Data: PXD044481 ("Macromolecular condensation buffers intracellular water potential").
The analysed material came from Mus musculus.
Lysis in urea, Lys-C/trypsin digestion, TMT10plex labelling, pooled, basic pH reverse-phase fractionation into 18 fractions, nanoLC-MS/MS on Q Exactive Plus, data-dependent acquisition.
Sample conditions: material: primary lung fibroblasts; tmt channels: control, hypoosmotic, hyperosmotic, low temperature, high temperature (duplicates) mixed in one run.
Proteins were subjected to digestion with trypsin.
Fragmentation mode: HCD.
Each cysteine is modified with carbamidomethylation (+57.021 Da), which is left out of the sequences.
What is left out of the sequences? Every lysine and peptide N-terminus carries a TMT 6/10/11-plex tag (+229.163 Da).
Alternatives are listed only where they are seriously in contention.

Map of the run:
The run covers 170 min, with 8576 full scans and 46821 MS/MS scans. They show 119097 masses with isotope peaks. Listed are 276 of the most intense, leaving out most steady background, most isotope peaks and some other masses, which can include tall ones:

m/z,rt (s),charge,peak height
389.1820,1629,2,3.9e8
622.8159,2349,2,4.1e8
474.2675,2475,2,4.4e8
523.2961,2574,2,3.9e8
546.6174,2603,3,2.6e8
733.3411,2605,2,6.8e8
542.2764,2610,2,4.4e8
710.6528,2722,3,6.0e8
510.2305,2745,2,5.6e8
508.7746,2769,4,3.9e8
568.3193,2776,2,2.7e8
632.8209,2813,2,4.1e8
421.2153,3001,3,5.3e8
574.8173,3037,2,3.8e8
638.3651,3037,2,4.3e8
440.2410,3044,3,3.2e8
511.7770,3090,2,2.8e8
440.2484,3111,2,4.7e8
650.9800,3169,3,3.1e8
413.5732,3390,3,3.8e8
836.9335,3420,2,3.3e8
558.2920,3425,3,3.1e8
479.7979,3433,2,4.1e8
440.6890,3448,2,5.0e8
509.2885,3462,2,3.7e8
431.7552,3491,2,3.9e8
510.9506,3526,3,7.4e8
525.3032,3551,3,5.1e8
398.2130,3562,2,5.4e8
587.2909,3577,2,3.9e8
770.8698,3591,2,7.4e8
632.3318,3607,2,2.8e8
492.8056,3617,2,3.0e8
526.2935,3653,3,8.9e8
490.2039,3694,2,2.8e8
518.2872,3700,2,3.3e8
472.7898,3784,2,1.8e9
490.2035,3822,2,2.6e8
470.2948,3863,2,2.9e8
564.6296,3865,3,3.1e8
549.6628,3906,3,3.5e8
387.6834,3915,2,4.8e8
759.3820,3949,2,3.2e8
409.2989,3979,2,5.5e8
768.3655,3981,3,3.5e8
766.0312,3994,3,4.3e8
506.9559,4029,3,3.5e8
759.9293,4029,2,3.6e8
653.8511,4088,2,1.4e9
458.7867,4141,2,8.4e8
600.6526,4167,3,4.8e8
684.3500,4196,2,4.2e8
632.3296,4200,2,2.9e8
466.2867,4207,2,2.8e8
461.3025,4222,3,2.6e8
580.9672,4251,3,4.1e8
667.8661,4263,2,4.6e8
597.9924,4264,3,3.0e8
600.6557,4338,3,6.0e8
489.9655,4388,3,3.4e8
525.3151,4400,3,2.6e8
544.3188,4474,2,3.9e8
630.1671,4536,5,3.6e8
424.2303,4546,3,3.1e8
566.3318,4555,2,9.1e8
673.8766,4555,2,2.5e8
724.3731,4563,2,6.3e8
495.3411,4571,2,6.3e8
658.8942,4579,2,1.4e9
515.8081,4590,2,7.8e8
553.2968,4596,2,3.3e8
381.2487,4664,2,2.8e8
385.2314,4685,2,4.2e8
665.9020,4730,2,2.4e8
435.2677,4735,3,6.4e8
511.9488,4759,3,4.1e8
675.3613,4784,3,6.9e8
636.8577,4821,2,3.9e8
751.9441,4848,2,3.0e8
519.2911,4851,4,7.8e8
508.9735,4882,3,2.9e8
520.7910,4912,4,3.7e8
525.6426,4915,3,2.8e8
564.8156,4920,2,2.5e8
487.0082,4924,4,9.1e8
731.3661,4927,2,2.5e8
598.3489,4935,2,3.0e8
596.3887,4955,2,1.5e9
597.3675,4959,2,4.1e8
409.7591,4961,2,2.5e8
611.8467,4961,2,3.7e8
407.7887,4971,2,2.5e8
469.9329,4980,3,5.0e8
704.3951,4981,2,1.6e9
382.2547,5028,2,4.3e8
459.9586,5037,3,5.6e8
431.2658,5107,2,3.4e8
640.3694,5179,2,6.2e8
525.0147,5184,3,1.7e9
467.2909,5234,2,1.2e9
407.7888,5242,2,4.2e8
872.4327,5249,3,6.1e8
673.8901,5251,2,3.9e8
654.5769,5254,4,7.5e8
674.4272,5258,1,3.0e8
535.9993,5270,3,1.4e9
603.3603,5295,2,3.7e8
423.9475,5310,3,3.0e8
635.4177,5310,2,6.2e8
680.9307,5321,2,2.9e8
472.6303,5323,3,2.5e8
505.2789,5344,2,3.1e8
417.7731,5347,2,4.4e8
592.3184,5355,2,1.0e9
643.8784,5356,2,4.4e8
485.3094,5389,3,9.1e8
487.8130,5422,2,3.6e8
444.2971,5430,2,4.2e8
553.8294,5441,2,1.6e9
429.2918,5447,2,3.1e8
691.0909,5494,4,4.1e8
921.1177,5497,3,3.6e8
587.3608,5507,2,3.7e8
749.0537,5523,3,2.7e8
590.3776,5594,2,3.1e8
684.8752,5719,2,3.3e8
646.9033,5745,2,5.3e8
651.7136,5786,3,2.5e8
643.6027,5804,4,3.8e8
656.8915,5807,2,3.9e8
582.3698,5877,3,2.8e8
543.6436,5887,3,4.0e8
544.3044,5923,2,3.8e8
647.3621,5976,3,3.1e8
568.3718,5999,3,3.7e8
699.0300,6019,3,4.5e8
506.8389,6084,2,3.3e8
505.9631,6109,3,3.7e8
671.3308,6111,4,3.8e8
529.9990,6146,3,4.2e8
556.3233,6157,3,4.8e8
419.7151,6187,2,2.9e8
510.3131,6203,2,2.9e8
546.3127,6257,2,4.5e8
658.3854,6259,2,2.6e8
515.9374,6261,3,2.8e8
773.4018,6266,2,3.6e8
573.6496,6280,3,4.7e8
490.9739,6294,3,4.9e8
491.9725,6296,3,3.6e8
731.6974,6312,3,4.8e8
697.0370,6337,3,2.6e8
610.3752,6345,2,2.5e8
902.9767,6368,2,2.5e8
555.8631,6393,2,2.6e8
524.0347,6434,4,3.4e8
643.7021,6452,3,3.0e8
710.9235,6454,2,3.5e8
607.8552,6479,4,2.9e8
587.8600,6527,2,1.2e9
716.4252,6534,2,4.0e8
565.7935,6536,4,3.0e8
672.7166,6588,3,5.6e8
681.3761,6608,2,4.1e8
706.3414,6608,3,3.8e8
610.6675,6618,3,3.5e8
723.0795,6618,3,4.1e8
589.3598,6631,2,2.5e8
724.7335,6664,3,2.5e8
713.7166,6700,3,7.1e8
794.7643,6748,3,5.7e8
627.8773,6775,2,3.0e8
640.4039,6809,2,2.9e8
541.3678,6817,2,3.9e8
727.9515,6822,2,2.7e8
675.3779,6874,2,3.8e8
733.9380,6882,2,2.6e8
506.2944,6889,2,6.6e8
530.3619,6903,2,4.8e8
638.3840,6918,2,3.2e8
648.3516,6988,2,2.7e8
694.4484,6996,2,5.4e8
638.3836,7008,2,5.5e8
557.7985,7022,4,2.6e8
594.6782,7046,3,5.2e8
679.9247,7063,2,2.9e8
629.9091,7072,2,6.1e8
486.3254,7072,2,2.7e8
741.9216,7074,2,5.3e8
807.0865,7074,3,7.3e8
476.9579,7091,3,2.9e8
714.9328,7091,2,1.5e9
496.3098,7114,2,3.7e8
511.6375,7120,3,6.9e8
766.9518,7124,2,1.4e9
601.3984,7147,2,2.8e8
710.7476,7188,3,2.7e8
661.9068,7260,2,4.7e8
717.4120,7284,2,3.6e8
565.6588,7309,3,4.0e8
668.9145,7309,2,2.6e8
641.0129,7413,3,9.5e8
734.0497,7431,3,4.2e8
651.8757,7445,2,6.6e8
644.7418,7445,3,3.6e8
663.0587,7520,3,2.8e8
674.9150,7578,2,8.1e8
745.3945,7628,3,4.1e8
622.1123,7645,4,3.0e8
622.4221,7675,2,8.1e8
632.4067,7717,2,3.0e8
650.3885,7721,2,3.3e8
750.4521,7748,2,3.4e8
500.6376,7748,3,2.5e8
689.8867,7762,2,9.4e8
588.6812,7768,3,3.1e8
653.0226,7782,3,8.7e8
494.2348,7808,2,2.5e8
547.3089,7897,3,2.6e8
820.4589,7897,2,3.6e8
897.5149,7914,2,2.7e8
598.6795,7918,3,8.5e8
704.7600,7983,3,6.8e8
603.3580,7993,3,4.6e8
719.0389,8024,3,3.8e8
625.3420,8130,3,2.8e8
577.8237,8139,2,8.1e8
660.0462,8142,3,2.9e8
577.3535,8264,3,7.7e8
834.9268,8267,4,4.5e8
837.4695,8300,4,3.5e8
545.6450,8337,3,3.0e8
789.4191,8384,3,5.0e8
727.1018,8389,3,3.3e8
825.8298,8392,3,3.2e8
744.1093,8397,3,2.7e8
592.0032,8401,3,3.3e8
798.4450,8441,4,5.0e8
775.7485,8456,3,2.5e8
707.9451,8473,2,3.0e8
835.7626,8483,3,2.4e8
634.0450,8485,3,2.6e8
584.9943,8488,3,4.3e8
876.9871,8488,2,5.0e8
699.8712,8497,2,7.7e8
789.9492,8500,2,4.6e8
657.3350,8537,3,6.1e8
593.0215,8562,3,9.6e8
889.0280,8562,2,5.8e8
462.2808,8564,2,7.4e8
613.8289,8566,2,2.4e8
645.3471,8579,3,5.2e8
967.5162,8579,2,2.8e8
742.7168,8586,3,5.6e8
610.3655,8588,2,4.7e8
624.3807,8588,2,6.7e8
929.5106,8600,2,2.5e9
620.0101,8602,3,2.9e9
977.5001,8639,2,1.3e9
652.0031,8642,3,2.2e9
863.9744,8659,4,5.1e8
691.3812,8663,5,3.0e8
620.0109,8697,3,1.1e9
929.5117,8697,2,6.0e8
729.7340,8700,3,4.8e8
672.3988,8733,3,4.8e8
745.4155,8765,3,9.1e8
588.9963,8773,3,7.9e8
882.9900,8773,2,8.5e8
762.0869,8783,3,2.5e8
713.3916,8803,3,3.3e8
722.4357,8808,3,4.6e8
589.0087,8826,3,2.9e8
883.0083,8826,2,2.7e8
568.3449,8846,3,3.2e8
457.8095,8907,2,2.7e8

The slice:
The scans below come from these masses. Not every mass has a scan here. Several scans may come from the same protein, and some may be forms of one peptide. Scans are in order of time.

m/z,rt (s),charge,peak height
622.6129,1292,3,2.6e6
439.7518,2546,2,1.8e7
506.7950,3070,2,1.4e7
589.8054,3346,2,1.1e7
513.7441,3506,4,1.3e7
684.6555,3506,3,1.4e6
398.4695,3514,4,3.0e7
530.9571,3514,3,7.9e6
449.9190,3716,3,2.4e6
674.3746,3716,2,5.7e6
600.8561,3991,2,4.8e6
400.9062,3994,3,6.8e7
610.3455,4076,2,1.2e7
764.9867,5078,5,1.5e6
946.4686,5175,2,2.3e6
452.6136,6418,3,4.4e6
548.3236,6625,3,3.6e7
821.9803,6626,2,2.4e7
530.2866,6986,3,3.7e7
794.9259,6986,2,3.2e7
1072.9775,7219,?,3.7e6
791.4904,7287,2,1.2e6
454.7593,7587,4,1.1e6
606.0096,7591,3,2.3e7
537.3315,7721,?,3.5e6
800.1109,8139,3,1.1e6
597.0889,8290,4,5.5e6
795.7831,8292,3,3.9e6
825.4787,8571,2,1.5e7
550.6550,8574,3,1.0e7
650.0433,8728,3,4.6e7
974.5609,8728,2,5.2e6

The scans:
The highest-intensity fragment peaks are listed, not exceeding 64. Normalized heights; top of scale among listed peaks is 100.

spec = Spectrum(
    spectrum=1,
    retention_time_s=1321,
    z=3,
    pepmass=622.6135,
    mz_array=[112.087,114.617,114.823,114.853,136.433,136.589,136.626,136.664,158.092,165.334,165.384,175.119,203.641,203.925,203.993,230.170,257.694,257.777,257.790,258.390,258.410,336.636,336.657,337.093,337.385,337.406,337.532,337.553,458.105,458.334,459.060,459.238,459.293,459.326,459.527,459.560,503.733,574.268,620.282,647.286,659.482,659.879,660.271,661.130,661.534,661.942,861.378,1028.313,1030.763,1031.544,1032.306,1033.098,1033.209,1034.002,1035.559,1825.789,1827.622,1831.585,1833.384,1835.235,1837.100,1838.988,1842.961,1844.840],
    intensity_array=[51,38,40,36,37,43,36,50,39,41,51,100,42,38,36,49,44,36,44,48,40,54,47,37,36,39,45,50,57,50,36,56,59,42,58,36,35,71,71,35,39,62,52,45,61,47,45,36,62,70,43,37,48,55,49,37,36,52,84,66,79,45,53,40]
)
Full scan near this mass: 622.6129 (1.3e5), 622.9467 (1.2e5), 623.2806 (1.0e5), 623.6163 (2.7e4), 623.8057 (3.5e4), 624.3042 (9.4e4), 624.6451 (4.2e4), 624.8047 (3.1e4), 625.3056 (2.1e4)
Candidates, best first: {"NDDTADRDNPSTCR": "good, 90%"}
Source protein: UDP-N-acetylhexosamine pyrophosphorylase-like protein 1 (Uap1l1, Q3TW96)
Peaks accounted for:
175.12	y1
574.27	b3
620.28	y5
459.24	b2
112.09	R-NH3 immonium
230.17	whole tag
861.38	b6
158.09	y1-NH3

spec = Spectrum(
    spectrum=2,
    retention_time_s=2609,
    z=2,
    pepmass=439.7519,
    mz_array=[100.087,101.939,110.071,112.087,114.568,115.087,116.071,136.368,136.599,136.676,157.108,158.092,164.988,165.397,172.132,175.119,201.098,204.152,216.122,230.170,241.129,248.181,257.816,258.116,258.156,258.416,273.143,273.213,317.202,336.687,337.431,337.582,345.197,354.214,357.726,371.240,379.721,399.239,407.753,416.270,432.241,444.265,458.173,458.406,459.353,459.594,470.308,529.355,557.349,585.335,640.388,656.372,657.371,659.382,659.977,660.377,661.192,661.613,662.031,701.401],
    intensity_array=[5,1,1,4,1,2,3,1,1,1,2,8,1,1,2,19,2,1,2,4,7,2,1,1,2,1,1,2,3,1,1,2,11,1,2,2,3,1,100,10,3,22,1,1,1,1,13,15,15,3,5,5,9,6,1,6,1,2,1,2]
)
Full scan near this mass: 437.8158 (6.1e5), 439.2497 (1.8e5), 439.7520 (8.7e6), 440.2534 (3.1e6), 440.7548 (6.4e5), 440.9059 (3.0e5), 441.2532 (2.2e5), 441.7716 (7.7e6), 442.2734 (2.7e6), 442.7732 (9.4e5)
Candidates, best first: no peptide assigned

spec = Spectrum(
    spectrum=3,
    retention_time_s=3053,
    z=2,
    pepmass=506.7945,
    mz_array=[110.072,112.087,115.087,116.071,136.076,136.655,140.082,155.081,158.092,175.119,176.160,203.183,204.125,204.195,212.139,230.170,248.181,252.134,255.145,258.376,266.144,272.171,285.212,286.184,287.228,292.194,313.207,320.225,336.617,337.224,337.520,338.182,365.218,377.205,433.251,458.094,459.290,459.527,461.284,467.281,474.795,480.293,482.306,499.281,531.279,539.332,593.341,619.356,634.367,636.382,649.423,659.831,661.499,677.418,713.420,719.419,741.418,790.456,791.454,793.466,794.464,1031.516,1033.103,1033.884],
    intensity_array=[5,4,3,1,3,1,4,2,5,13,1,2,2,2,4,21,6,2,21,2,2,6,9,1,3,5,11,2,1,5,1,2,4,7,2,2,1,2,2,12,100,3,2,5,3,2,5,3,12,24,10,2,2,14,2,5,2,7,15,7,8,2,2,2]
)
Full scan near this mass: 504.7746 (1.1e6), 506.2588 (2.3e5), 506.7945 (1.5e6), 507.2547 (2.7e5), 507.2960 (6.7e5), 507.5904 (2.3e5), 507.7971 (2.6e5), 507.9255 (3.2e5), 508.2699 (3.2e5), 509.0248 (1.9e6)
Candidates, best first: {"M(ox)PGPLPR": "firm, 99%"}
Source protein: Fibromodulin (Fmod, P50608)
Peaks accounted for:
474.80	precursor-CH4SO(2+)
636.38	y6
230.17	whole tag
255.15	y2-NH3
677.42	b5-CH4SO
175.12	y1
467.28	b3-CH4SO
377.21	b1
272.17	y2
158.09	y1-NH3
112.09	R-NH3 immonium
365.22	internal PGPL
531.28	b3
619.36	y6-NH3
482.31	y4
539.33	y5
741.42	b5
252.13	internal PGP
713.42	a5

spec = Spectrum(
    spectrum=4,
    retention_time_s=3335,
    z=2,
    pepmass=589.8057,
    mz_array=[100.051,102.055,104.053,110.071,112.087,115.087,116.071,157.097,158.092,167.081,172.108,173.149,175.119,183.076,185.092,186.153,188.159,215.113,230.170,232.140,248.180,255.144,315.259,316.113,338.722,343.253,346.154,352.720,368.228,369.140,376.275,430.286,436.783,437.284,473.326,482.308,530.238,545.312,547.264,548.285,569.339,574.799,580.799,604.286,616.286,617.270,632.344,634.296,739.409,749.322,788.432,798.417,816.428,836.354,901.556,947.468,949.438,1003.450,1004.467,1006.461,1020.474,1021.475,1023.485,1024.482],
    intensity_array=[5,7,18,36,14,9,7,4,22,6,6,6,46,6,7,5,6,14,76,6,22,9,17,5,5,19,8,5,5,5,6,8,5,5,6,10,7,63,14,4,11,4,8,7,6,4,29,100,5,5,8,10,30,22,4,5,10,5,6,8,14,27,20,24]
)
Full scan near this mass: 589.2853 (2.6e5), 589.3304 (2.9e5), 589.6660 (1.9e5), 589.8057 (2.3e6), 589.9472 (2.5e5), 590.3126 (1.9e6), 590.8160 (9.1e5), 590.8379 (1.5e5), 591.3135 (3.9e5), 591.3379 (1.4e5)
Candidates, best first: {"LSDSPSMGR": "firm, 99%"}
Source protein: Protocadherin 7 (Pcdh7, A0A0A6YY83)
Peaks accounted for:
634.30	y6
230.17	whole tag
545.31	b3
175.12	y1
816.43	b6
632.34	b4
158.09	y1-NH3
836.35	y8
343.25	b1
104.05	M immonium
315.26	a1
215.11	y2-NH3
547.26	y5
112.09	R-NH3 immonium
798.42	b6-H2O
580.80	precursor-H2O(2+)
430.29	b2
788.43	a6
346.15	y3-NH3
185.09	internal SP
530.24	y5-NH3
232.14	y2
167.08	internal SP-H2O
616.29	y6-H2O
749.32	y7
947.47	b7
157.10	internal SP-CO
617.27	y6-NH3

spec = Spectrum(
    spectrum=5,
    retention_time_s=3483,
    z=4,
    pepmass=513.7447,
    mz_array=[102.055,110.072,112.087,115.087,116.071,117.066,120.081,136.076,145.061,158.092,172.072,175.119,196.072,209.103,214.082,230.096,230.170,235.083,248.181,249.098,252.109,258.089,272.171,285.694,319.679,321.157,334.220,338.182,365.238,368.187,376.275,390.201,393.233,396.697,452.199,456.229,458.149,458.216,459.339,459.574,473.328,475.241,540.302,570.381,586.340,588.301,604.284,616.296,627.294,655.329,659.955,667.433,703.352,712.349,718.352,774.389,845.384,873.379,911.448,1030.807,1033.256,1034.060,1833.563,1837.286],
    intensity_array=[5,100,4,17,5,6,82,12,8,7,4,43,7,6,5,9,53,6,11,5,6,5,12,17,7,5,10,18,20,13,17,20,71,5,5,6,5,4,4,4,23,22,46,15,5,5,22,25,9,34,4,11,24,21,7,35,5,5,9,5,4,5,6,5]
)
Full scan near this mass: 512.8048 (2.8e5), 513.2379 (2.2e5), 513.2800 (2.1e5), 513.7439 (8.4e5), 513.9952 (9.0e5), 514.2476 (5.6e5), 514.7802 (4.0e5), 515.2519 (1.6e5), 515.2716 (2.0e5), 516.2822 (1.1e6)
Candidates, best first: {"YFDGSGGNNHAVEHYR": "firm, 99%"}
Source protein: Ubiquitin carboxyl-terminal hydrolase 5 (Usp5, P56399)
Peaks accounted for:
110.07	H immonium
120.08	F immonium
393.23	b1
230.17	whole tag
540.30	b2
175.12	y1
774.39	y6
655.33	b3
703.35	y5
475.24	y3
604.28	y4
712.35	b4
365.24	a1
338.18	y2
136.08	Y immonium
627.29	y11(2+)
911.45	y7
145.06	internal GS
158.09	y1-NH3
456.23	y7(2+)
117.07	internal GS-CO
252.11	internal NH
209.10	internal HA
321.16	y2-NH3
102.06	E immonium
458.22	y3-NH3
172.07	internal GN
112.09	R-NH3 immonium

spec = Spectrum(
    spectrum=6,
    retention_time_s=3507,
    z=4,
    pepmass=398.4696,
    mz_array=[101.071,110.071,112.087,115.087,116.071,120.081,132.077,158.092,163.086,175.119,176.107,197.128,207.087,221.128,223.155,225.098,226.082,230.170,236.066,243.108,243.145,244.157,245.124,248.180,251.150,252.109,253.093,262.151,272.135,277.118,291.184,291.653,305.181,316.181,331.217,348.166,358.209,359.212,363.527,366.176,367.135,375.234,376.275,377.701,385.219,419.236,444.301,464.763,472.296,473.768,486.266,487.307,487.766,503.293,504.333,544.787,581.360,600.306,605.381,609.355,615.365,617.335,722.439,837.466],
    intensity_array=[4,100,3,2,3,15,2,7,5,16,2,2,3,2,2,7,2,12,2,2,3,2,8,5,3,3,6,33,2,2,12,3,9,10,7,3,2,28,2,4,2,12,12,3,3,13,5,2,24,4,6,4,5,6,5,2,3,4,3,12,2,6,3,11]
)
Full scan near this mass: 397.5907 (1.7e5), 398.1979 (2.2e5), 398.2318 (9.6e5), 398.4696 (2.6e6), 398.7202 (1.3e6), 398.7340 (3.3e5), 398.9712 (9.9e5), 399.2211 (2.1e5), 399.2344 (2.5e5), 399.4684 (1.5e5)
Candidates, best first: {"ELHLDHNQISR": "firm, 99%"}
Source protein: Fibromodulin (Fmod, P50608)
Peaks accounted for:
110.07	H immonium
262.15	y2
359.21	b1
472.30	b2
175.12	y1
419.24	b5(2+)
375.23	y3
230.17	whole tag
609.36	b3
837.47	b5
305.18	b3(2+)
245.12	y2-NH3
331.22	a1
158.09	y1-NH3
225.10	internal DH-CO
486.27	y4-NH3
503.29	y4
617.34	y5
253.09	internal DH
444.30	a2
487.77	b6(2+)
600.31	y5-NH3
101.07	Q immonium
366.18	internal HLD
581.36	a3
722.44	b4
251.15	internal LH
252.11	internal HN
112.09	R-NH3 immonium
243.15	y4-H2O(2+)
377.70	y6(2+)
223.16	internal LH-CO
363.53	b7(3+)
544.79	b7(2+)
367.14	internal DHN
243.11	internal NQ
358.21	y3-NH3

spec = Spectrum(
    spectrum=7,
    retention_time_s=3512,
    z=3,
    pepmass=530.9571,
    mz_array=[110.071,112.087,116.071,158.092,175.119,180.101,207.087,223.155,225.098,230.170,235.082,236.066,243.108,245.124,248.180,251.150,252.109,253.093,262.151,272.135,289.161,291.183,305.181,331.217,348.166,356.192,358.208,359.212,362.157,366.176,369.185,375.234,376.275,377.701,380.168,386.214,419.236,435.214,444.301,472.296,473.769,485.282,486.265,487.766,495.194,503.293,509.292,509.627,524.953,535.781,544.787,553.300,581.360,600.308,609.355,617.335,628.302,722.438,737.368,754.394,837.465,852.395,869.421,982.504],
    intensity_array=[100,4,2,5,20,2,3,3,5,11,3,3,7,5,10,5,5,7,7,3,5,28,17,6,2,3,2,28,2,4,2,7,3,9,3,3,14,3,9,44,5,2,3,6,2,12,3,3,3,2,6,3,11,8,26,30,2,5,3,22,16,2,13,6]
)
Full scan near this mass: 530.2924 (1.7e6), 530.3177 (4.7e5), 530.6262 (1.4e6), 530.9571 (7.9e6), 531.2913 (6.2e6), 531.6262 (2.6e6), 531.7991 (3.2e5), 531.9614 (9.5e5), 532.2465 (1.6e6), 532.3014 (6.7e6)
The same neutral mass as scan 6, at another charge and at about the same time. Recurring here: that scan's b6(2+), b7(2+), y1, y2, y3, y4, y5 and y6(2+).
Candidates, best first: {"ELHLDHNQISR": "firm, 99%"}
Source protein: Fibromodulin (Fmod, P50608)
Peaks accounted for:
110.07	H immonium
472.30	b2
617.34	y5
359.21	b1
609.36	b3
754.39	y6
175.12	y1
305.18	b3(2+)
837.47	b5
419.24	b5(2+)
869.42	y7
503.29	y4
230.17	whole tag
581.36	a3
377.70	y6(2+)
444.30	a2
600.31	y5-NH3
253.09	internal DH
243.11	internal NQ
375.23	y3
262.15	y2
544.79	b7(2+)
487.77	b6(2+)
982.50	y8
331.22	a1
252.11	internal HN
225.10	internal DH-CO
158.09	y1-NH3
251.15	internal LH
245.12	y2-NH3
722.44	b4
366.18	internal HLD
112.09	R-NH3 immonium
486.27	y4-NH3
223.16	internal LH-CO
435.21	y7(2+)
524.95	precursor-H2O(3+)
356.19	internal NQI
380.17	internal HNQ
737.37	y6-NH3
358.21	y3-NH3
852.40	y7-NH3
485.28	y4-H2O
369.19	y6-NH3(2+)
495.19	internal DHNQ
535.78	b7-H2O(2+)

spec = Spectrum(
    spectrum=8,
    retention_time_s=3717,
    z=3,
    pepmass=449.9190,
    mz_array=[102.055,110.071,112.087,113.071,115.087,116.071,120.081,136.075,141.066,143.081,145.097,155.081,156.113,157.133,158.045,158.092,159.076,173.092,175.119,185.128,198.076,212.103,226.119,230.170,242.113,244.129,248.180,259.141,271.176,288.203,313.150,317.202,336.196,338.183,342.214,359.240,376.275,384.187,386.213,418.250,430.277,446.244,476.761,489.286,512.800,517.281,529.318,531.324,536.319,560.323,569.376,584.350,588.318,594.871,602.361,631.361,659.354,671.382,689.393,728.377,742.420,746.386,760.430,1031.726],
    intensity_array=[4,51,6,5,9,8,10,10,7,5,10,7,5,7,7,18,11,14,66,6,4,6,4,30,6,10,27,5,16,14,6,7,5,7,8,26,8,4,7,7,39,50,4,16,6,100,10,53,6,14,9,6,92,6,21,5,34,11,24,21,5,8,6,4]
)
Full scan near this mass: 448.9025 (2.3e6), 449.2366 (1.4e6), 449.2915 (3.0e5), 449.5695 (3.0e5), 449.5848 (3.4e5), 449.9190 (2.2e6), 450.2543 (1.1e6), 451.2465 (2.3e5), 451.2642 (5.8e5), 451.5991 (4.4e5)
Candidates, best first: {"SEAAASATAALR": "firm, 99%"}
Source protein: Junction-mediating and -regulatory protein (Jmy, Q9QXM1)
Peaks accounted for:
517.28	b3
588.32	b4
175.12	y1
531.32	y5
446.24	b2
430.28	y4
659.35	b5
230.17	whole tag
359.24	y3
689.39	y7
602.36	y6
728.38	b6-H2O
158.09	y1-NH3
271.18	y2-NH3
489.29	a3
560.32	a4
288.20	y2
173.09	internal AT
671.38	y7-H2O
159.08	internal AS
244.13	internal ATA
145.10	internal AT-CO
115.09	internal AA-CO
342.21	y3-NH3
746.39	b6
418.25	a2
141.07	internal AS-H2O
317.20	b1
157.13	internal AL-CO
155.08	internal AT-H2O
584.35	y6-H2O
185.13	internal AL
112.09	R-NH3 immonium
760.43	y8
631.36	a5
143.08	internal AA
336.20	y7-H2O(2+)
742.42	y8-H2O
102.06	E immonium
226.12	internal ATA-H2O

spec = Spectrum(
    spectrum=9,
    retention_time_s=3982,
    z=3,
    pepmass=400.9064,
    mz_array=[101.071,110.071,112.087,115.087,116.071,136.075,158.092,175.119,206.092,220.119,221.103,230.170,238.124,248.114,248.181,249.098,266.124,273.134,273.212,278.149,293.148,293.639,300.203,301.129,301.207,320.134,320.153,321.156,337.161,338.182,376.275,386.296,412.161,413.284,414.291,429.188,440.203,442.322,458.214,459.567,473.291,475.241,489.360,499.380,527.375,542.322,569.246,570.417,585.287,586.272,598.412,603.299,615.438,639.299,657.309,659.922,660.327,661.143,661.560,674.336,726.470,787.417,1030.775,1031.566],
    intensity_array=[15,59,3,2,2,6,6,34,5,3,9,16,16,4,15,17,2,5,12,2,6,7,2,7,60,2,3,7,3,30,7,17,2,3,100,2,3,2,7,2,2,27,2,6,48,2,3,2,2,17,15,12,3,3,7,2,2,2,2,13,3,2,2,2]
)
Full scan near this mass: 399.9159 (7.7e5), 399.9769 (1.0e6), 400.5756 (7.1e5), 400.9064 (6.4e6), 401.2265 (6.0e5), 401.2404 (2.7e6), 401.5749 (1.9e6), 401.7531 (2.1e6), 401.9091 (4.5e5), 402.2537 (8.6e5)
Candidates, best first: {"ALLAQHYR": "firm, 99%"}
Source protein: UDP-N-acetylhexosamine pyrophosphorylase-like protein 1 (Uap1l1, Q3TW96)
Peaks accounted for:
414.29	b2
301.21	b1
110.07	H immonium
527.38	b3
175.12	y1
338.18	y2
475.24	y3
586.27	y4-NH3
386.30	a2
238.12	y3(2+)
230.17	whole tag
598.41	b4
101.07	Q immonium
674.34	y5
273.21	a1
603.30	y4
321.16	y2-NH3
301.13	internal HY
293.64	y4-NH3(2+)
657.31	y5-NH3
458.21	y3-NH3
499.38	a3
136.08	Y immonium
158.09	y1-NH3
273.13	internal HY-CO
112.09	R-NH3 immonium
337.16	internal AQH
726.47	b5
585.29	y4-H2O
266.12	internal QH
787.42	y6
570.42	a4
429.19	internal QHY

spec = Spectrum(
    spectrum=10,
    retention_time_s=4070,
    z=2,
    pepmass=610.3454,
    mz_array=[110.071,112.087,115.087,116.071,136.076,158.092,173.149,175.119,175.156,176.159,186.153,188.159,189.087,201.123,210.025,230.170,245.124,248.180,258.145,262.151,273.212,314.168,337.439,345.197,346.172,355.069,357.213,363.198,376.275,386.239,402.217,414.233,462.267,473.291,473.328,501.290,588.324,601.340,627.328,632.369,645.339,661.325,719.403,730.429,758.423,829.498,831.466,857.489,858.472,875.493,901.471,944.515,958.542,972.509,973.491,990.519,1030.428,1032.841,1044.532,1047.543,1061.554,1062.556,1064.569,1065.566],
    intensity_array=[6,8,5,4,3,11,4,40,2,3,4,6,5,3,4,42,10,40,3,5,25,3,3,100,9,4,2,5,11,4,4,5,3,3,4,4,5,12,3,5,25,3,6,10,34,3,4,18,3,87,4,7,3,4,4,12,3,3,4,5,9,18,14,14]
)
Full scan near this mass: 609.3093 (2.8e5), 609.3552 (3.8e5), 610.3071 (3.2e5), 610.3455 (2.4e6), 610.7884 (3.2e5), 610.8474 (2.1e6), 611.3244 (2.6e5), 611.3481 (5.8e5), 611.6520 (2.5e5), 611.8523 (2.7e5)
Candidates, best first: {"N(deam)GVSGLVTSR": "firm, 99%"}
Source protein: Ephrin type-A receptor 2 (Epha2, Q03145)
Peaks accounted for:
345.20	b1
875.49	y9
230.17	whole tag
175.12	y1
758.42	b6
645.34	b5
857.49	b7
601.34	precursor-H2O(2+)
158.09	y1-NH3
730.43	a6
245.12	y2-NH3
346.17	y3-NH3
112.09	R-NH3 immonium
719.40	y7
262.15	y2
588.32	b4
632.37	y6
189.09	internal TS
363.20	y3
501.29	b3
402.22	b2
473.29	a3
258.15	internal SGL
958.54	b8
201.12	internal VT
627.33	b5-H2O
462.27	y4
858.47	y9-NH3
829.50	a7
357.21	internal VSGL

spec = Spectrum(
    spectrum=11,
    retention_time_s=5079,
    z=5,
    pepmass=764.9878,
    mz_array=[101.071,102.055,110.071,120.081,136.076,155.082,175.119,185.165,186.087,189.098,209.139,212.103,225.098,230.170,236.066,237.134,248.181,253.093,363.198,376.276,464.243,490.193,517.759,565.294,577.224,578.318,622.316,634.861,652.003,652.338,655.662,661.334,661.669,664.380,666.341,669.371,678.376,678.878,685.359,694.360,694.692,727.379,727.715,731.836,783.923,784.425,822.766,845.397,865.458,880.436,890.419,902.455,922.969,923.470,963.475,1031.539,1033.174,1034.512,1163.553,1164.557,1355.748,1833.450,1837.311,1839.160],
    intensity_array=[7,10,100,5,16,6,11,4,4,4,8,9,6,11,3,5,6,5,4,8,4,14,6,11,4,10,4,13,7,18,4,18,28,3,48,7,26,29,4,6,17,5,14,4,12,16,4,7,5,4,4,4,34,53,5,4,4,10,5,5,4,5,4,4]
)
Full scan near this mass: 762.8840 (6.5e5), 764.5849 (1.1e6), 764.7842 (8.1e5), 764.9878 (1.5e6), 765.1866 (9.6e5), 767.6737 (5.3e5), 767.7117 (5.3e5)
Candidates, best first: {"TERPVNSAALSPNYDHVVLGGGQEAM(ox)DVTTTSTR with an M+2 precursor": "good, 90%"}
Source protein: Eukaryotic translation initiation factor 3 subunit I (Eif3i, Q9QZD9)
Peaks accounted for:
110.07	H immonium
923.47	b15(2+)+i
666.34	y6
922.97	b15(2+)
678.88	b11(2+)+i
661.67	b16(3+)+i
678.38	b11(2+)
661.33	b16(3+)
694.69	b17(3+)+i
136.08	Y immonium
784.43	b13(2+)+i
490.19	internal PNYD
727.72	b18(3+)+i
634.86	b10(2+)
783.92	b13(2+)
565.29	y5
175.12	y1
230.17	whole tag
1034.51	y10-CH4SO
102.06	E immonium
578.32	b9(2+)
212.10	internal PN
209.14	internal HV-CO
669.37	b11-H2O(2+)
101.07	Q immonium
225.10	internal DH-CO
694.36	b17(3+)
237.13	internal HV
865.46	b14(2+)
963.48	y9-CH4SO
727.38	b18(3+)
253.09	internal DH
1163.55	y33(3+)
363.20	y3
1355.75	b11
880.44	y8
186.09	internal GQ
464.24	y4

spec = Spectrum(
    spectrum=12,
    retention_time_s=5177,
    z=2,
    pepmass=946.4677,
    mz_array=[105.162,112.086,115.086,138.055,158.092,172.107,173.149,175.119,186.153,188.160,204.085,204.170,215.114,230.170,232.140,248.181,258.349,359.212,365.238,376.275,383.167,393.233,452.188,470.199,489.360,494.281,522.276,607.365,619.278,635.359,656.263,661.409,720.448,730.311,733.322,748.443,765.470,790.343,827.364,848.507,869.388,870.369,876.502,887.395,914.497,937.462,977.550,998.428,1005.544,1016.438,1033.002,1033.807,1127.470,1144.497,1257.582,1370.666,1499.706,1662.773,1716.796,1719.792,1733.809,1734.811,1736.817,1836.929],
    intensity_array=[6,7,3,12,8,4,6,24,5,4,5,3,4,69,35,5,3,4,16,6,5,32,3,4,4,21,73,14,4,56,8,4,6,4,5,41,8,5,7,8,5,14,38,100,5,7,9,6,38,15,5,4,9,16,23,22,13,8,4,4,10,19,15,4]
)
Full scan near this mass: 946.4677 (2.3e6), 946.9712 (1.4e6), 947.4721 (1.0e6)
Candidates, best first: {"YELLQEPGGGGGSGEGR": "firm, 99%"}
Source protein: Protocadherin 7 (Pcdh7, A0A0A6YY83)
Peaks accounted for:
887.40	y11
522.28	b2
230.17	whole tag
635.36	b3
748.44	b4
876.50	b5
1005.54	b6
232.14	y2
393.23	b1
175.12	y1
1257.58	y14
1370.67	y15
494.28	a2
1144.50	y13
365.24	a1
1016.44	y12
870.37	y11-NH3
607.37	a3
1499.71	y16
1127.47	y13-NH3
977.55	a6
158.09	y1-NH3
848.51	a5
937.46	precursor-H2O(2+)
112.09	R-NH3 immonium
998.43	y12-H2O
720.45	a4
383.17	internal PGGGGG
869.39	y11-H2O
790.34	y10
733.32	y9
619.28	y7
215.11	y2-NH3

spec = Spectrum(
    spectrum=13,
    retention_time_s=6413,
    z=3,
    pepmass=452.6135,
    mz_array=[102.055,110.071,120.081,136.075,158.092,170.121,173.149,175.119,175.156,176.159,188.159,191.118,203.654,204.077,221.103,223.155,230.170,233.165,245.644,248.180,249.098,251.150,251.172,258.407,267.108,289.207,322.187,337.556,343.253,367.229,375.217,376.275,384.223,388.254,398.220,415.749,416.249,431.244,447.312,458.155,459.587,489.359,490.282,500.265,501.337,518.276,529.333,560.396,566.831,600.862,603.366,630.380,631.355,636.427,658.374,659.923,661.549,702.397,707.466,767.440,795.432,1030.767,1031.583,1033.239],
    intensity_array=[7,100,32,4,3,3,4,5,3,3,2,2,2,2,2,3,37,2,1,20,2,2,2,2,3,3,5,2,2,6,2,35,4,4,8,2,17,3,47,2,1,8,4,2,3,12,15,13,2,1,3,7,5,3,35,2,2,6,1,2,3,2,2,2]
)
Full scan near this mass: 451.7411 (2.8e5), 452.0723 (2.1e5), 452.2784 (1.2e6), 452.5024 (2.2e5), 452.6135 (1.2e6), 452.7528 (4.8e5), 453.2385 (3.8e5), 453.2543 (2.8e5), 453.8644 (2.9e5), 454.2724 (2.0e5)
Candidates, best first: {"WLEHIAK with an M+1 precursor": "firm, 99%"}
Source protein: Copper-transporting ATPase 1 (Atp7a, Q64430)
Peaks accounted for:
110.07	H immonium
447.31	y2
230.17	whole tag
658.37	b3
376.28	y1
416.25	b1
529.33	b2
560.40	y3
398.22	b4(2+)
630.38	a3
102.06	E immonium
322.19	internal HIA
388.25	a1
490.28	b6(2+)
795.43	b4
223.16	internal HI-CO
501.34	a2
267.11	internal EH
767.44	a4
249.10	internal EH-H2O
251.15	internal HI

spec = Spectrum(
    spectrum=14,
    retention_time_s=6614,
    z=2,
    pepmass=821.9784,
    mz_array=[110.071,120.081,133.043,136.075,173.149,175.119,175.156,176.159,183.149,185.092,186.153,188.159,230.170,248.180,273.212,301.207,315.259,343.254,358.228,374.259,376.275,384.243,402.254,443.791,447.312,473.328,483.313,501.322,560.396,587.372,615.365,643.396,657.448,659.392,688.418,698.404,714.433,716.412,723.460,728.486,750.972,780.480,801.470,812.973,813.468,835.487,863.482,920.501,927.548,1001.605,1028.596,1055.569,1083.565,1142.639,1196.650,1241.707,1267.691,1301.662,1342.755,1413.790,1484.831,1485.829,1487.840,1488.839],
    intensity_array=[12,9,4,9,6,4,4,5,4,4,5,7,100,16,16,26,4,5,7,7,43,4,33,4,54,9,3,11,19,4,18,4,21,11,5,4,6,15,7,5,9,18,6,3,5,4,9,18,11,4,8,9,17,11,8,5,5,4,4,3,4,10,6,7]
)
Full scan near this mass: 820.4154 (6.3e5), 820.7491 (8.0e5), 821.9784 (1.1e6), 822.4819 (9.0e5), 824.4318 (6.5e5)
Candidates, best first: {"ATVNTFGYIAK": "firm, 99%"}
Source protein: Splicing factor 3B subunit 1 (Sf3b1, Q99NB9)
Peaks accounted for:
230.17	whole tag
447.31	y2
376.28	y1
402.25	b2
301.21	b1
560.40	y3
920.50	b7
615.37	b4
780.48	y5
1083.57	b8
273.21	a1
716.41	b5
1142.64	y8
501.32	b3
927.55	y6
1055.57	a8
136.08	Y immonium
120.08	F immonium
863.48	b6
473.33	a3
1028.60	y7
1196.65	b9
723.46	y4
374.26	a2
688.42	a5
813.47	precursor-NH3(2+)
1241.71	y9
1267.69	b10
835.49	a6
1342.76	y10
698.40	b5-H2O
384.24	b2-H2O
587.37	a4
483.31	b3-H2O
812.97	precursor-H2O(2+)

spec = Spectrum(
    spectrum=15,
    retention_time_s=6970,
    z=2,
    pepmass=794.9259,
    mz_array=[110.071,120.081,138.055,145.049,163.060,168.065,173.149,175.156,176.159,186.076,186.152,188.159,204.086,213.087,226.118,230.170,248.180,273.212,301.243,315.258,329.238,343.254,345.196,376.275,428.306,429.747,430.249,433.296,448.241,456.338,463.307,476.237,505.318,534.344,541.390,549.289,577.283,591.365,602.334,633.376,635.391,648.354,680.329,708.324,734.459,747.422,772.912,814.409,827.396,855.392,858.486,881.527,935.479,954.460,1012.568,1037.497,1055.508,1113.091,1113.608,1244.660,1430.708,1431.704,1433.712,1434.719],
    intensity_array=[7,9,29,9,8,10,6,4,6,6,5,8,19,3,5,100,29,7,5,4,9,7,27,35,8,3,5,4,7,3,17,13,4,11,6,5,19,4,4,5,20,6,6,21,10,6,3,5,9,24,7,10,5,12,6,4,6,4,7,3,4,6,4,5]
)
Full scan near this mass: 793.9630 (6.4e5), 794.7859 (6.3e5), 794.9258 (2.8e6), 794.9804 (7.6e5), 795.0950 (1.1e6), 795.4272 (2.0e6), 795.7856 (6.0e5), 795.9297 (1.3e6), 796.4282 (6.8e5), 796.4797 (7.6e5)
Candidates, best first: {"DMTMFVTASK": "firm, 99%"}
Source protein: Eukaryotic translation initiation factor 3 subunit I (Eif3i, Q9QZD9)
Peaks accounted for:
230.17	whole tag
376.28	y1
345.20	b1
855.39	b5
708.32	b4
635.39	y4
577.28	b3
463.31	y2
476.24	b2
954.46	b6
534.34	y3
734.46	y5
881.53	y6
120.08	F immonium
827.40	a5
1113.61	y8
448.24	a2
1055.51	b7
680.33	a4
1012.57	y7
549.29	a3
1037.50	b7-H2O
1244.66	y9

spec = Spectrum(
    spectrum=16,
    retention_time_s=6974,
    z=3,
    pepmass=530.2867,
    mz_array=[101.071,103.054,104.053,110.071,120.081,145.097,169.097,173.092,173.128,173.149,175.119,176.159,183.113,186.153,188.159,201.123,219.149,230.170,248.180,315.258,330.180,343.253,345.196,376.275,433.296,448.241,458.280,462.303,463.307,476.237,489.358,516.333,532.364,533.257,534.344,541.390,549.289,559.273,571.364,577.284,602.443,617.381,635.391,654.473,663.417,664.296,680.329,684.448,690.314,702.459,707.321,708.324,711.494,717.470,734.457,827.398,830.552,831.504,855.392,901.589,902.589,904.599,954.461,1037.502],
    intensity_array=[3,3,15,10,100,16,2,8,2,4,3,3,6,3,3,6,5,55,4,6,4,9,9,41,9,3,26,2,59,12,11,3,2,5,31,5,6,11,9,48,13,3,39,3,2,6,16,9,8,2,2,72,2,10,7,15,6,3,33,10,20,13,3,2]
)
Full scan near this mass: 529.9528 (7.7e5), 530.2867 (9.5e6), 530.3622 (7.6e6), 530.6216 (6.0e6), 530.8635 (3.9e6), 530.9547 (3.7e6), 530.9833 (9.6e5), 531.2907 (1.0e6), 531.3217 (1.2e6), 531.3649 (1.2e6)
Same neutral mass as scan 15, at another charge and at about the same time. Recurring here: scan 15's b4, b5, b6, y1, y2, y3, y4 and y5.
Candidates, best first: {"DMTMFVTASK": "firm, 99%"}
Source protein: Eukaryotic translation initiation factor 3 subunit I (Eif3i, Q9QZD9)
Peaks accounted for:
120.08	F immonium
708.32	b4
463.31	y2
230.17	whole tag
577.28	b3
376.28	y1
635.39	y4
855.39	b5
534.34	y3
680.33	a4
145.10	internal TA-CO
827.40	a5
104.05	M immonium
476.24	b2
559.27	b3-H2O
345.20	b1
173.09	internal TA
690.31	b4-H2O
734.46	y5
549.29	a3
183.11	internal VT-H2O
201.12	internal VT
617.38	y4-H2O
448.24	a2
954.46	b6
516.33	y3-H2O
173.13	internal VT-CO
1037.50	b7-H2O

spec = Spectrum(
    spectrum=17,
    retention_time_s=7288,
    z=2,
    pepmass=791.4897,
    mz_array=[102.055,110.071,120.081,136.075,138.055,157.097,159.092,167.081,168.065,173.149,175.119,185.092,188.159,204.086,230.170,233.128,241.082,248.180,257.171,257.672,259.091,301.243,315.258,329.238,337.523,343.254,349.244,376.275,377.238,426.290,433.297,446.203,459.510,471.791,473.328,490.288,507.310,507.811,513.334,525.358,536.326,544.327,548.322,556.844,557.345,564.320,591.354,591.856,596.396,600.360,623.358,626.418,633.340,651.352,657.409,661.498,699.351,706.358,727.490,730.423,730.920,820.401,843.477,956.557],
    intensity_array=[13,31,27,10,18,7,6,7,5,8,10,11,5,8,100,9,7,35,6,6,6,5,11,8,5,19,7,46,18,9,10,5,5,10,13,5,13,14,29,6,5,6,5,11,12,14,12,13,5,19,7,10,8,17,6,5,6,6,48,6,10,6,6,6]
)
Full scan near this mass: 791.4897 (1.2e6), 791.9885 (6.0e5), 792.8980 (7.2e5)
Candidates, best first: {"VTNIEGLLHK": "firm, 99%"}
Source protein: Copper-transporting ATPase 1 (Atp7a, Q64430)
Peaks accounted for:
230.17	whole tag
376.28	y1
110.07	H immonium
513.33	y2
102.06	E immonium
626.42	y3
329.24	b1
956.56	b7
544.33	b3
657.41	b4
843.48	b6
301.24	a1

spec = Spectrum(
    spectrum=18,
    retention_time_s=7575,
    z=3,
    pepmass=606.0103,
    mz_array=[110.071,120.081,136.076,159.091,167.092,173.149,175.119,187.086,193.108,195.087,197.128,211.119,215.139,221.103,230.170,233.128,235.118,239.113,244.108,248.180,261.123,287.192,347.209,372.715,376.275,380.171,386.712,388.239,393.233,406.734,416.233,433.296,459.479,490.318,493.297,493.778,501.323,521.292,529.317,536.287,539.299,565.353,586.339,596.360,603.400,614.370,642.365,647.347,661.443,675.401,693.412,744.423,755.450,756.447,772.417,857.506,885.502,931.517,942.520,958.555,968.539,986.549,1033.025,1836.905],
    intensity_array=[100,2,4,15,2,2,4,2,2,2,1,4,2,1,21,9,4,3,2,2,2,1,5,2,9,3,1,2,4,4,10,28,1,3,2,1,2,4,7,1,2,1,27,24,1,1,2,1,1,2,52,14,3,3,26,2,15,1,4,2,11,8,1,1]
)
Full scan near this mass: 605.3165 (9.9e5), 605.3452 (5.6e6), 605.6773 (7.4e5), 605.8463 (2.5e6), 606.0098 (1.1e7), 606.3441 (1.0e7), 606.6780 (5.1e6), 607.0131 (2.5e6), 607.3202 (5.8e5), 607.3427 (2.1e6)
Candidates, best first: {"GELGWLTHPYGK": "firm, 99%"}
Source protein: Ephrin type-A receptor 2 (Epha2, Q03145)
Peaks accounted for:
110.07	H immonium
693.41	y4
433.30	y2
586.34	b4
772.42	b5
596.36	y3
230.17	whole tag
159.09	W immonium
885.50	b6
744.42	a5
968.54	b7-H2O
416.23	b2
233.13	internal PY-CO
376.28	y1
986.55	b7
529.32	b3
347.21	y4(2+)
235.12	internal HP
211.12	internal TH-CO
136.08	Y immonium
239.11	internal TH
261.12	internal PY
501.32	a3
857.51	a6
388.24	a2
244.11	internal GW
958.56	a7
215.14	internal LT
675.40	y4-H2O
221.10	internal TH-H2O
287.19	b1
931.52	y6
197.13	internal LT-H2O

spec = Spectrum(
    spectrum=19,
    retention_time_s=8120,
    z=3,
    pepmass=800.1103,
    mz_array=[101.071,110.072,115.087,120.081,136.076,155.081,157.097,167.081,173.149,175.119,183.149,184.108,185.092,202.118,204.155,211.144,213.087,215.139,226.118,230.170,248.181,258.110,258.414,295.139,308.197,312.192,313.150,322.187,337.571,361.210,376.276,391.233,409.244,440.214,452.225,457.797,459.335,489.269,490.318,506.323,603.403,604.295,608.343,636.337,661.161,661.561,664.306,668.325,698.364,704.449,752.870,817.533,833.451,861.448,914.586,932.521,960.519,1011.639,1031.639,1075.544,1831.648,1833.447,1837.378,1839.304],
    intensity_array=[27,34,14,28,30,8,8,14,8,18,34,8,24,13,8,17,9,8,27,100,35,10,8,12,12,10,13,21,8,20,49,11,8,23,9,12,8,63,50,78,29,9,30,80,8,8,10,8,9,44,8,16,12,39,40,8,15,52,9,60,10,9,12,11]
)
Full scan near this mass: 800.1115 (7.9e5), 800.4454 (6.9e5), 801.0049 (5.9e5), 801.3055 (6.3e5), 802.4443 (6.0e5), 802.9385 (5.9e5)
Candidates, best first: {"MQFPQVDPSQPPLTINK": "firm, 99%"}
Source protein: Type II inositol 1,4,5-trisphosphate 5-phosphatase (Inpp5b, Q8K337)
Peaks accounted for:
230.17	whole tag
636.34	b3
506.32	y7(2+)
489.27	b2
1075.54	b7
1011.64	y7
490.32	y2
376.28	y1
704.45	y4
914.59	y6
861.45	b5
183.15	internal PL-CO
608.34	a3
603.40	y3
120.08	F immonium
101.07	Q immonium
226.12	internal PQ
185.09	internal PS
440.21	internal PQVD
361.21	b1
211.14	internal PL
817.53	y5
960.52	b6
167.08	internal PS-H2O
313.15	internal PSQ
295.14	internal PSQ-H2O
457.80	y6(2+)
833.45	a5
308.20	internal PPL
312.19	internal PLT
213.09	internal DP
157.10	internal PS-CO
932.52	a6
409.24	internal PPLT
215.14	internal LT

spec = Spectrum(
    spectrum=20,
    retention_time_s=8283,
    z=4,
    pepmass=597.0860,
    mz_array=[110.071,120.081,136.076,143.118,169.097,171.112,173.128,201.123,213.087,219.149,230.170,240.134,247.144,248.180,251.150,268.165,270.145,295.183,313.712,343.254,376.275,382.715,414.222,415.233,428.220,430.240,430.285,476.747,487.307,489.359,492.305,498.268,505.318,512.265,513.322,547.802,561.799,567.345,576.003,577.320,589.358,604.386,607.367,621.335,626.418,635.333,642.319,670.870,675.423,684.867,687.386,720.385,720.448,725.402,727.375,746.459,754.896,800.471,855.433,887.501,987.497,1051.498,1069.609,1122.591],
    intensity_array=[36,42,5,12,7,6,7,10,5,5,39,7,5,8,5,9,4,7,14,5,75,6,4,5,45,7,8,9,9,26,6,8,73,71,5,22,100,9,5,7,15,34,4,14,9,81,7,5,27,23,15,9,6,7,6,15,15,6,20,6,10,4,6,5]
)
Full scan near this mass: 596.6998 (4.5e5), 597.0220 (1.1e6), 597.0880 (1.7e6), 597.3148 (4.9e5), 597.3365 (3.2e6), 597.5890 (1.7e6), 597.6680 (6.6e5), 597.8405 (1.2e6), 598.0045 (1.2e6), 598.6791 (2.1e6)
Candidates, best first: {"TVHCQPAVFVASLAAVEK": "good, 90%"}
Source protein: Malonyl-CoA-acyl carrier protein transacylase, mitochondrial (Mcat, Q8R3F5)
Peaks accounted for:
561.80	b8(2+)
635.33	b9(2+)
376.28	y1
505.32	y2
512.27	b7(2+)
428.22	b5(2+)
120.08	F immonium
230.17	whole tag
110.07	H immonium
604.39	y3
675.42	y4
684.87	b10(2+)
855.43	b5
754.90	b12-H2O(2+)
746.46	y5
143.12	internal AV-CO
201.12	internal SL
476.75	b6(2+)
720.39	b11(2+)
567.35	b3
268.17	internal PAV
487.31	y2-H2O
430.29	b2
169.10	internal PA
173.13	internal SL-CO
727.38	b4
171.11	internal AV
219.15	internal VF-CO
1122.59	b8
247.14	internal VF
415.23	internal PAVF

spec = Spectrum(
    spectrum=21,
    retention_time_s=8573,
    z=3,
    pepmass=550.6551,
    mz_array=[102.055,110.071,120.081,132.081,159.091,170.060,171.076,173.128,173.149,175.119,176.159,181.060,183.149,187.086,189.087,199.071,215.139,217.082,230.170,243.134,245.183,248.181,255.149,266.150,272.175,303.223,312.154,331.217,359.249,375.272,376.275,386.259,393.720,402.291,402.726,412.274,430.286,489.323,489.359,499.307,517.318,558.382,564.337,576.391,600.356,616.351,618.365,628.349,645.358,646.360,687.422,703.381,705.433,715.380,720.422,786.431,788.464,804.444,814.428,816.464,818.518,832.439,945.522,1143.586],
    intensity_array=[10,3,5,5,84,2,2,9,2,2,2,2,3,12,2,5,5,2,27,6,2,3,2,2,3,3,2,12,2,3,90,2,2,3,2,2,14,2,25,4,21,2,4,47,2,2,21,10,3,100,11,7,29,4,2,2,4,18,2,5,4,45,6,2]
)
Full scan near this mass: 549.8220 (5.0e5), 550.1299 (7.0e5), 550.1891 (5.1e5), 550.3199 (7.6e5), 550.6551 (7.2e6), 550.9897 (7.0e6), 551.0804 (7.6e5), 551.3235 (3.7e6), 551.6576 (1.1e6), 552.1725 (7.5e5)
Candidates, best first: {"TVSEWLESIK": "firm, 99%"}
Source protein: Ephrin type-A receptor 2 (Epha2, Q03145)
Peaks accounted for:
646.36	b4
376.28	y1
159.09	W immonium
576.39	y3
832.44	b5
705.43	y4
230.17	whole tag
489.36	y2
618.37	a4
517.32	b3
804.44	a5
430.29	b2
331.22	b1
687.42	y4-H2O
102.06	E immonium
628.35	b4-H2O
243.13	internal LE
945.52	b6
215.14	internal LE-CO
199.07	internal SE-H2O
499.31	b3-H2O
818.52	y5
402.29	a2
303.22	a1
1143.59	b8-H2O
814.43	b5-H2O
217.08	internal SE
359.25	y1-NH3
189.09	internal SE-CO
245.18	y2(2+)
412.27	b2-H2O
489.32	a3
558.38	y3-H2O

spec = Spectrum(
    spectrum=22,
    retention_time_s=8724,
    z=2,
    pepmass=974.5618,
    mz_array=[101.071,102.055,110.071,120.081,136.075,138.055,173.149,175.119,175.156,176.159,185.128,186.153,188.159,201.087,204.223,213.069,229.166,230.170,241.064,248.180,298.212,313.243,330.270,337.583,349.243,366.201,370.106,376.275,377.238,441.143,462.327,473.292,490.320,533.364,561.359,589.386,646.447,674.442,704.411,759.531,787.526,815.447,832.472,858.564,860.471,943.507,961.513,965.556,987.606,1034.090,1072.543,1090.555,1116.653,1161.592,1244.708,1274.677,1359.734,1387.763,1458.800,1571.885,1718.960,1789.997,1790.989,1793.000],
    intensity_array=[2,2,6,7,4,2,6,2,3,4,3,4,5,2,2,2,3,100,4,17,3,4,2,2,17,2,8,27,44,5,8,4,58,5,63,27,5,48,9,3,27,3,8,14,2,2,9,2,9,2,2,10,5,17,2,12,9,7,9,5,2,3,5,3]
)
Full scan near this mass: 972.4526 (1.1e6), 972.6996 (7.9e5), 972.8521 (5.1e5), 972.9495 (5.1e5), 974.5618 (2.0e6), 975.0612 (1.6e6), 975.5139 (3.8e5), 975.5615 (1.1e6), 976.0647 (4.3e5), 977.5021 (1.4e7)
Candidates, best first: {"FLALLAEEQDVNK": "firm, 99%"}
Source protein: SH3 domain-binding protein 1 (Sh3bp1, P55194)
Peaks accounted for:
230.17	whole tag
561.36	b3
490.32	b2
674.44	b4
377.24	b1
376.28	y1
589.39	y3
787.53	b5
349.24	a1
1161.59	y8
858.56	b6
1274.68	y9
1090.56	y7
1458.80	b11
1359.73	b10
987.61	b7
704.41	y4
961.51	y6
832.47	y5
462.33	a2
1387.76	y10
120.08	F immonium
533.36	a3
1571.89	y12
646.45	a4
1116.65	b8
473.29	y2-NH3
298.21	internal LAL
759.53	a5
185.13	internal LA
815.45	y5-NH3
102.06	E immonium
201.09	internal AE
1072.54	y7-H2O
1244.71	b9
965.56	precursor-H2O(2+)
101.07	Q immonium
943.51	y6-H2O

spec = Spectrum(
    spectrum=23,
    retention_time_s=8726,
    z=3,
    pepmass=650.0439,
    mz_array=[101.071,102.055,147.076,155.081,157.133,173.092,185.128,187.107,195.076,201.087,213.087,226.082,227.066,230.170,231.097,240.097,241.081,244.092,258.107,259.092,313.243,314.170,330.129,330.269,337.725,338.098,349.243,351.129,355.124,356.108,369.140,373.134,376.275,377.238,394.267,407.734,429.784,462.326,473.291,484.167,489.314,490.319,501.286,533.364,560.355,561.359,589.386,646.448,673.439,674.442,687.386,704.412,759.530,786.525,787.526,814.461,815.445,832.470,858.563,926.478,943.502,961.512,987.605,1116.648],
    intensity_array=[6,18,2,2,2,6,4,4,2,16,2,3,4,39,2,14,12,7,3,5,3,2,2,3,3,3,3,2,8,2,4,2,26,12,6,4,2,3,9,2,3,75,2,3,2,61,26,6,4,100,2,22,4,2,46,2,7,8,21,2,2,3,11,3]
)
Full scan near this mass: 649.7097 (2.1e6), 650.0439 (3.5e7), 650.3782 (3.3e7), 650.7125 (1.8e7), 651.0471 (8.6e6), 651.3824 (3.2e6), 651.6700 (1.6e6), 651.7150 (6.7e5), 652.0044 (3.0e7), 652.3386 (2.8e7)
The same neutral mass as scan 22, at another charge and at about the same time. Recurring here: scan 22's b6, b7, b8, y1, y3, y4, y5 and y6.
Candidates, best first: {"FLALLAEEQDVNK": "firm, 99%"}
Source protein: SH3 domain-binding protein 1 (Sh3bp1, P55194)
Peaks accounted for:
674.44	b4
490.32	b2
561.36	b3
787.53	b5
230.17	whole tag
376.28	y1
589.39	y3
704.41	y4
858.56	b6
102.06	E immonium
201.09	internal AE
240.10	internal EQ-H2O
241.08	internal EE-H2O
377.24	b1
987.61	b7
473.29	y2-NH3
355.12	internal EQD-H2O
832.47	y5
244.09	internal QD
815.45	y5-NH3
173.09	internal AE-CO
646.45	a4
101.07	Q immonium
259.09	internal EE
759.53	a5
185.13	internal LA
407.73	y5-H2O(2+)
1116.65	b8
961.51	y6
533.36	a3
349.24	a1
462.33	a2
258.11	internal EQ
687.39	y4-NH3
330.13	internal AEE
157.13	internal LA-CO
231.10	internal EE-CO
373.13	internal EQD
943.50	y6-H2O
814.46	y5-H2O
314.17	internal LAE

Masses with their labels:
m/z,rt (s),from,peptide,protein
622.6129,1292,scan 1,NDDTADRDNPSTCR,Uap1l1
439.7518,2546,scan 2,not assigned,-
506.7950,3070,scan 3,M(ox)PGPLPR,Fmod
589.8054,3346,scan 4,LSDSPSMGR,Pcdh7
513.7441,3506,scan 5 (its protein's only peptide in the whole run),YFDGSGGNNHAVEHYR,Usp5 (rests on one peptide)
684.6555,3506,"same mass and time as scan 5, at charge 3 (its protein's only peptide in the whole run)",YFDGSGGNNHAVEHYR,Usp5 (rests on one peptide)
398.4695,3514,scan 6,ELHLDHNQISR,Fmod
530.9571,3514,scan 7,ELHLDHNQISR,Fmod
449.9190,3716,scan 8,SEAAASATAALR,Jmy
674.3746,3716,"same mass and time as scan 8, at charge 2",SEAAASATAALR,Jmy
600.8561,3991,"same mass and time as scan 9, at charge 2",ALLAQHYR,Uap1l1
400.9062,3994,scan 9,ALLAQHYR,Uap1l1
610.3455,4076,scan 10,N(deam)GVSGLVTSR,Epha2
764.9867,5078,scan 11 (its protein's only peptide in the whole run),TERPVNSAALSPNYDHVVLGGGQEAM(ox)DVTTTSTR with an M+2 precursor,Eif3i (rests on one peptide)
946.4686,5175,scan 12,YELLQEPGGGGGSGEGR,Pcdh7
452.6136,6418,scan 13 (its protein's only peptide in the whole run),WLEHIAK with an M+1 precursor,Atp7a (rests on one peptide)
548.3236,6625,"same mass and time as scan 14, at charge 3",ATVNTFGYIAK,Sf3b1
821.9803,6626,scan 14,ATVNTFGYIAK,Sf3b1
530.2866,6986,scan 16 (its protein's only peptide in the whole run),DMTMFVTASK,Eif3i (rests on one peptide)
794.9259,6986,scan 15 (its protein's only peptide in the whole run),DMTMFVTASK,Eif3i (rests on one peptide)
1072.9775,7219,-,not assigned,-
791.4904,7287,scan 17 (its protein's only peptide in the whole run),VTNIEGLLHK,Atp7a (rests on one peptide)
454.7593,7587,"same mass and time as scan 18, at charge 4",GELGWLTHPYGK,Epha2
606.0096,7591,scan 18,GELGWLTHPYGK,Epha2
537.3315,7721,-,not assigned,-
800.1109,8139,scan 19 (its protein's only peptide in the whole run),MQFPQVDPSQPPLTINK,Inpp5b (rests on one peptide)
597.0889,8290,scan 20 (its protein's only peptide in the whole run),TVHCQPAVFVASLAAVEK,Mcat (rests on one peptide)
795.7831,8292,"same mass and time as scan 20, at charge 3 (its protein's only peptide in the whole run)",TVHCQPAVFVASLAAVEK,Mcat (rests on one peptide)
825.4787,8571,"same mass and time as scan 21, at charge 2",TVSEWLESIK,Epha2
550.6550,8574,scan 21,TVSEWLESIK,Epha2
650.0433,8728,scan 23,FLALLAEEQDVNK,Sh3bp1
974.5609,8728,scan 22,FLALLAEEQDVNK,Sh3bp1

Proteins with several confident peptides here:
- Scans 1 and 9: 2 peptides of UDP-N-acetylhexosamine pyrophosphorylase-like protein 1 (Uap1l1, Q3TW96). These scans cover residues 411-424 and 426-433 of its 507 residues.
- Scans 3, 6 and 7: 2 peptides of Fibromodulin (Fmod, P50608). These scans cover residues 170-176 and 180-190 of its 376 residues.
- Scans 4 and 12: 2 peptides of Protocadherin 7 (Pcdh7, A0A0A6YY83). These scans cover residues 180-196 and 971-979 of its 1255 residues.
- Scans 10, 18 and 21: 3 peptides of Ephrin type-A receptor 2 (Epha2, Q03145). These scans cover residues 38-49, 417-426 and 909-918 of its 977 residues.
- Scans 11, 15 and 16: 2 peptides of Eukaryotic translation initiation factor 3 subunit I (Eif3i, Q9QZD9). These scans cover residues 199-208 and 228-261 of its 325 residues.
- Scans 13 and 17: 2 peptides of Copper-transporting ATPase 1 (Atp7a, Q64430). These scans cover residues 787-793 and 1114-1123 of its 1491 residues.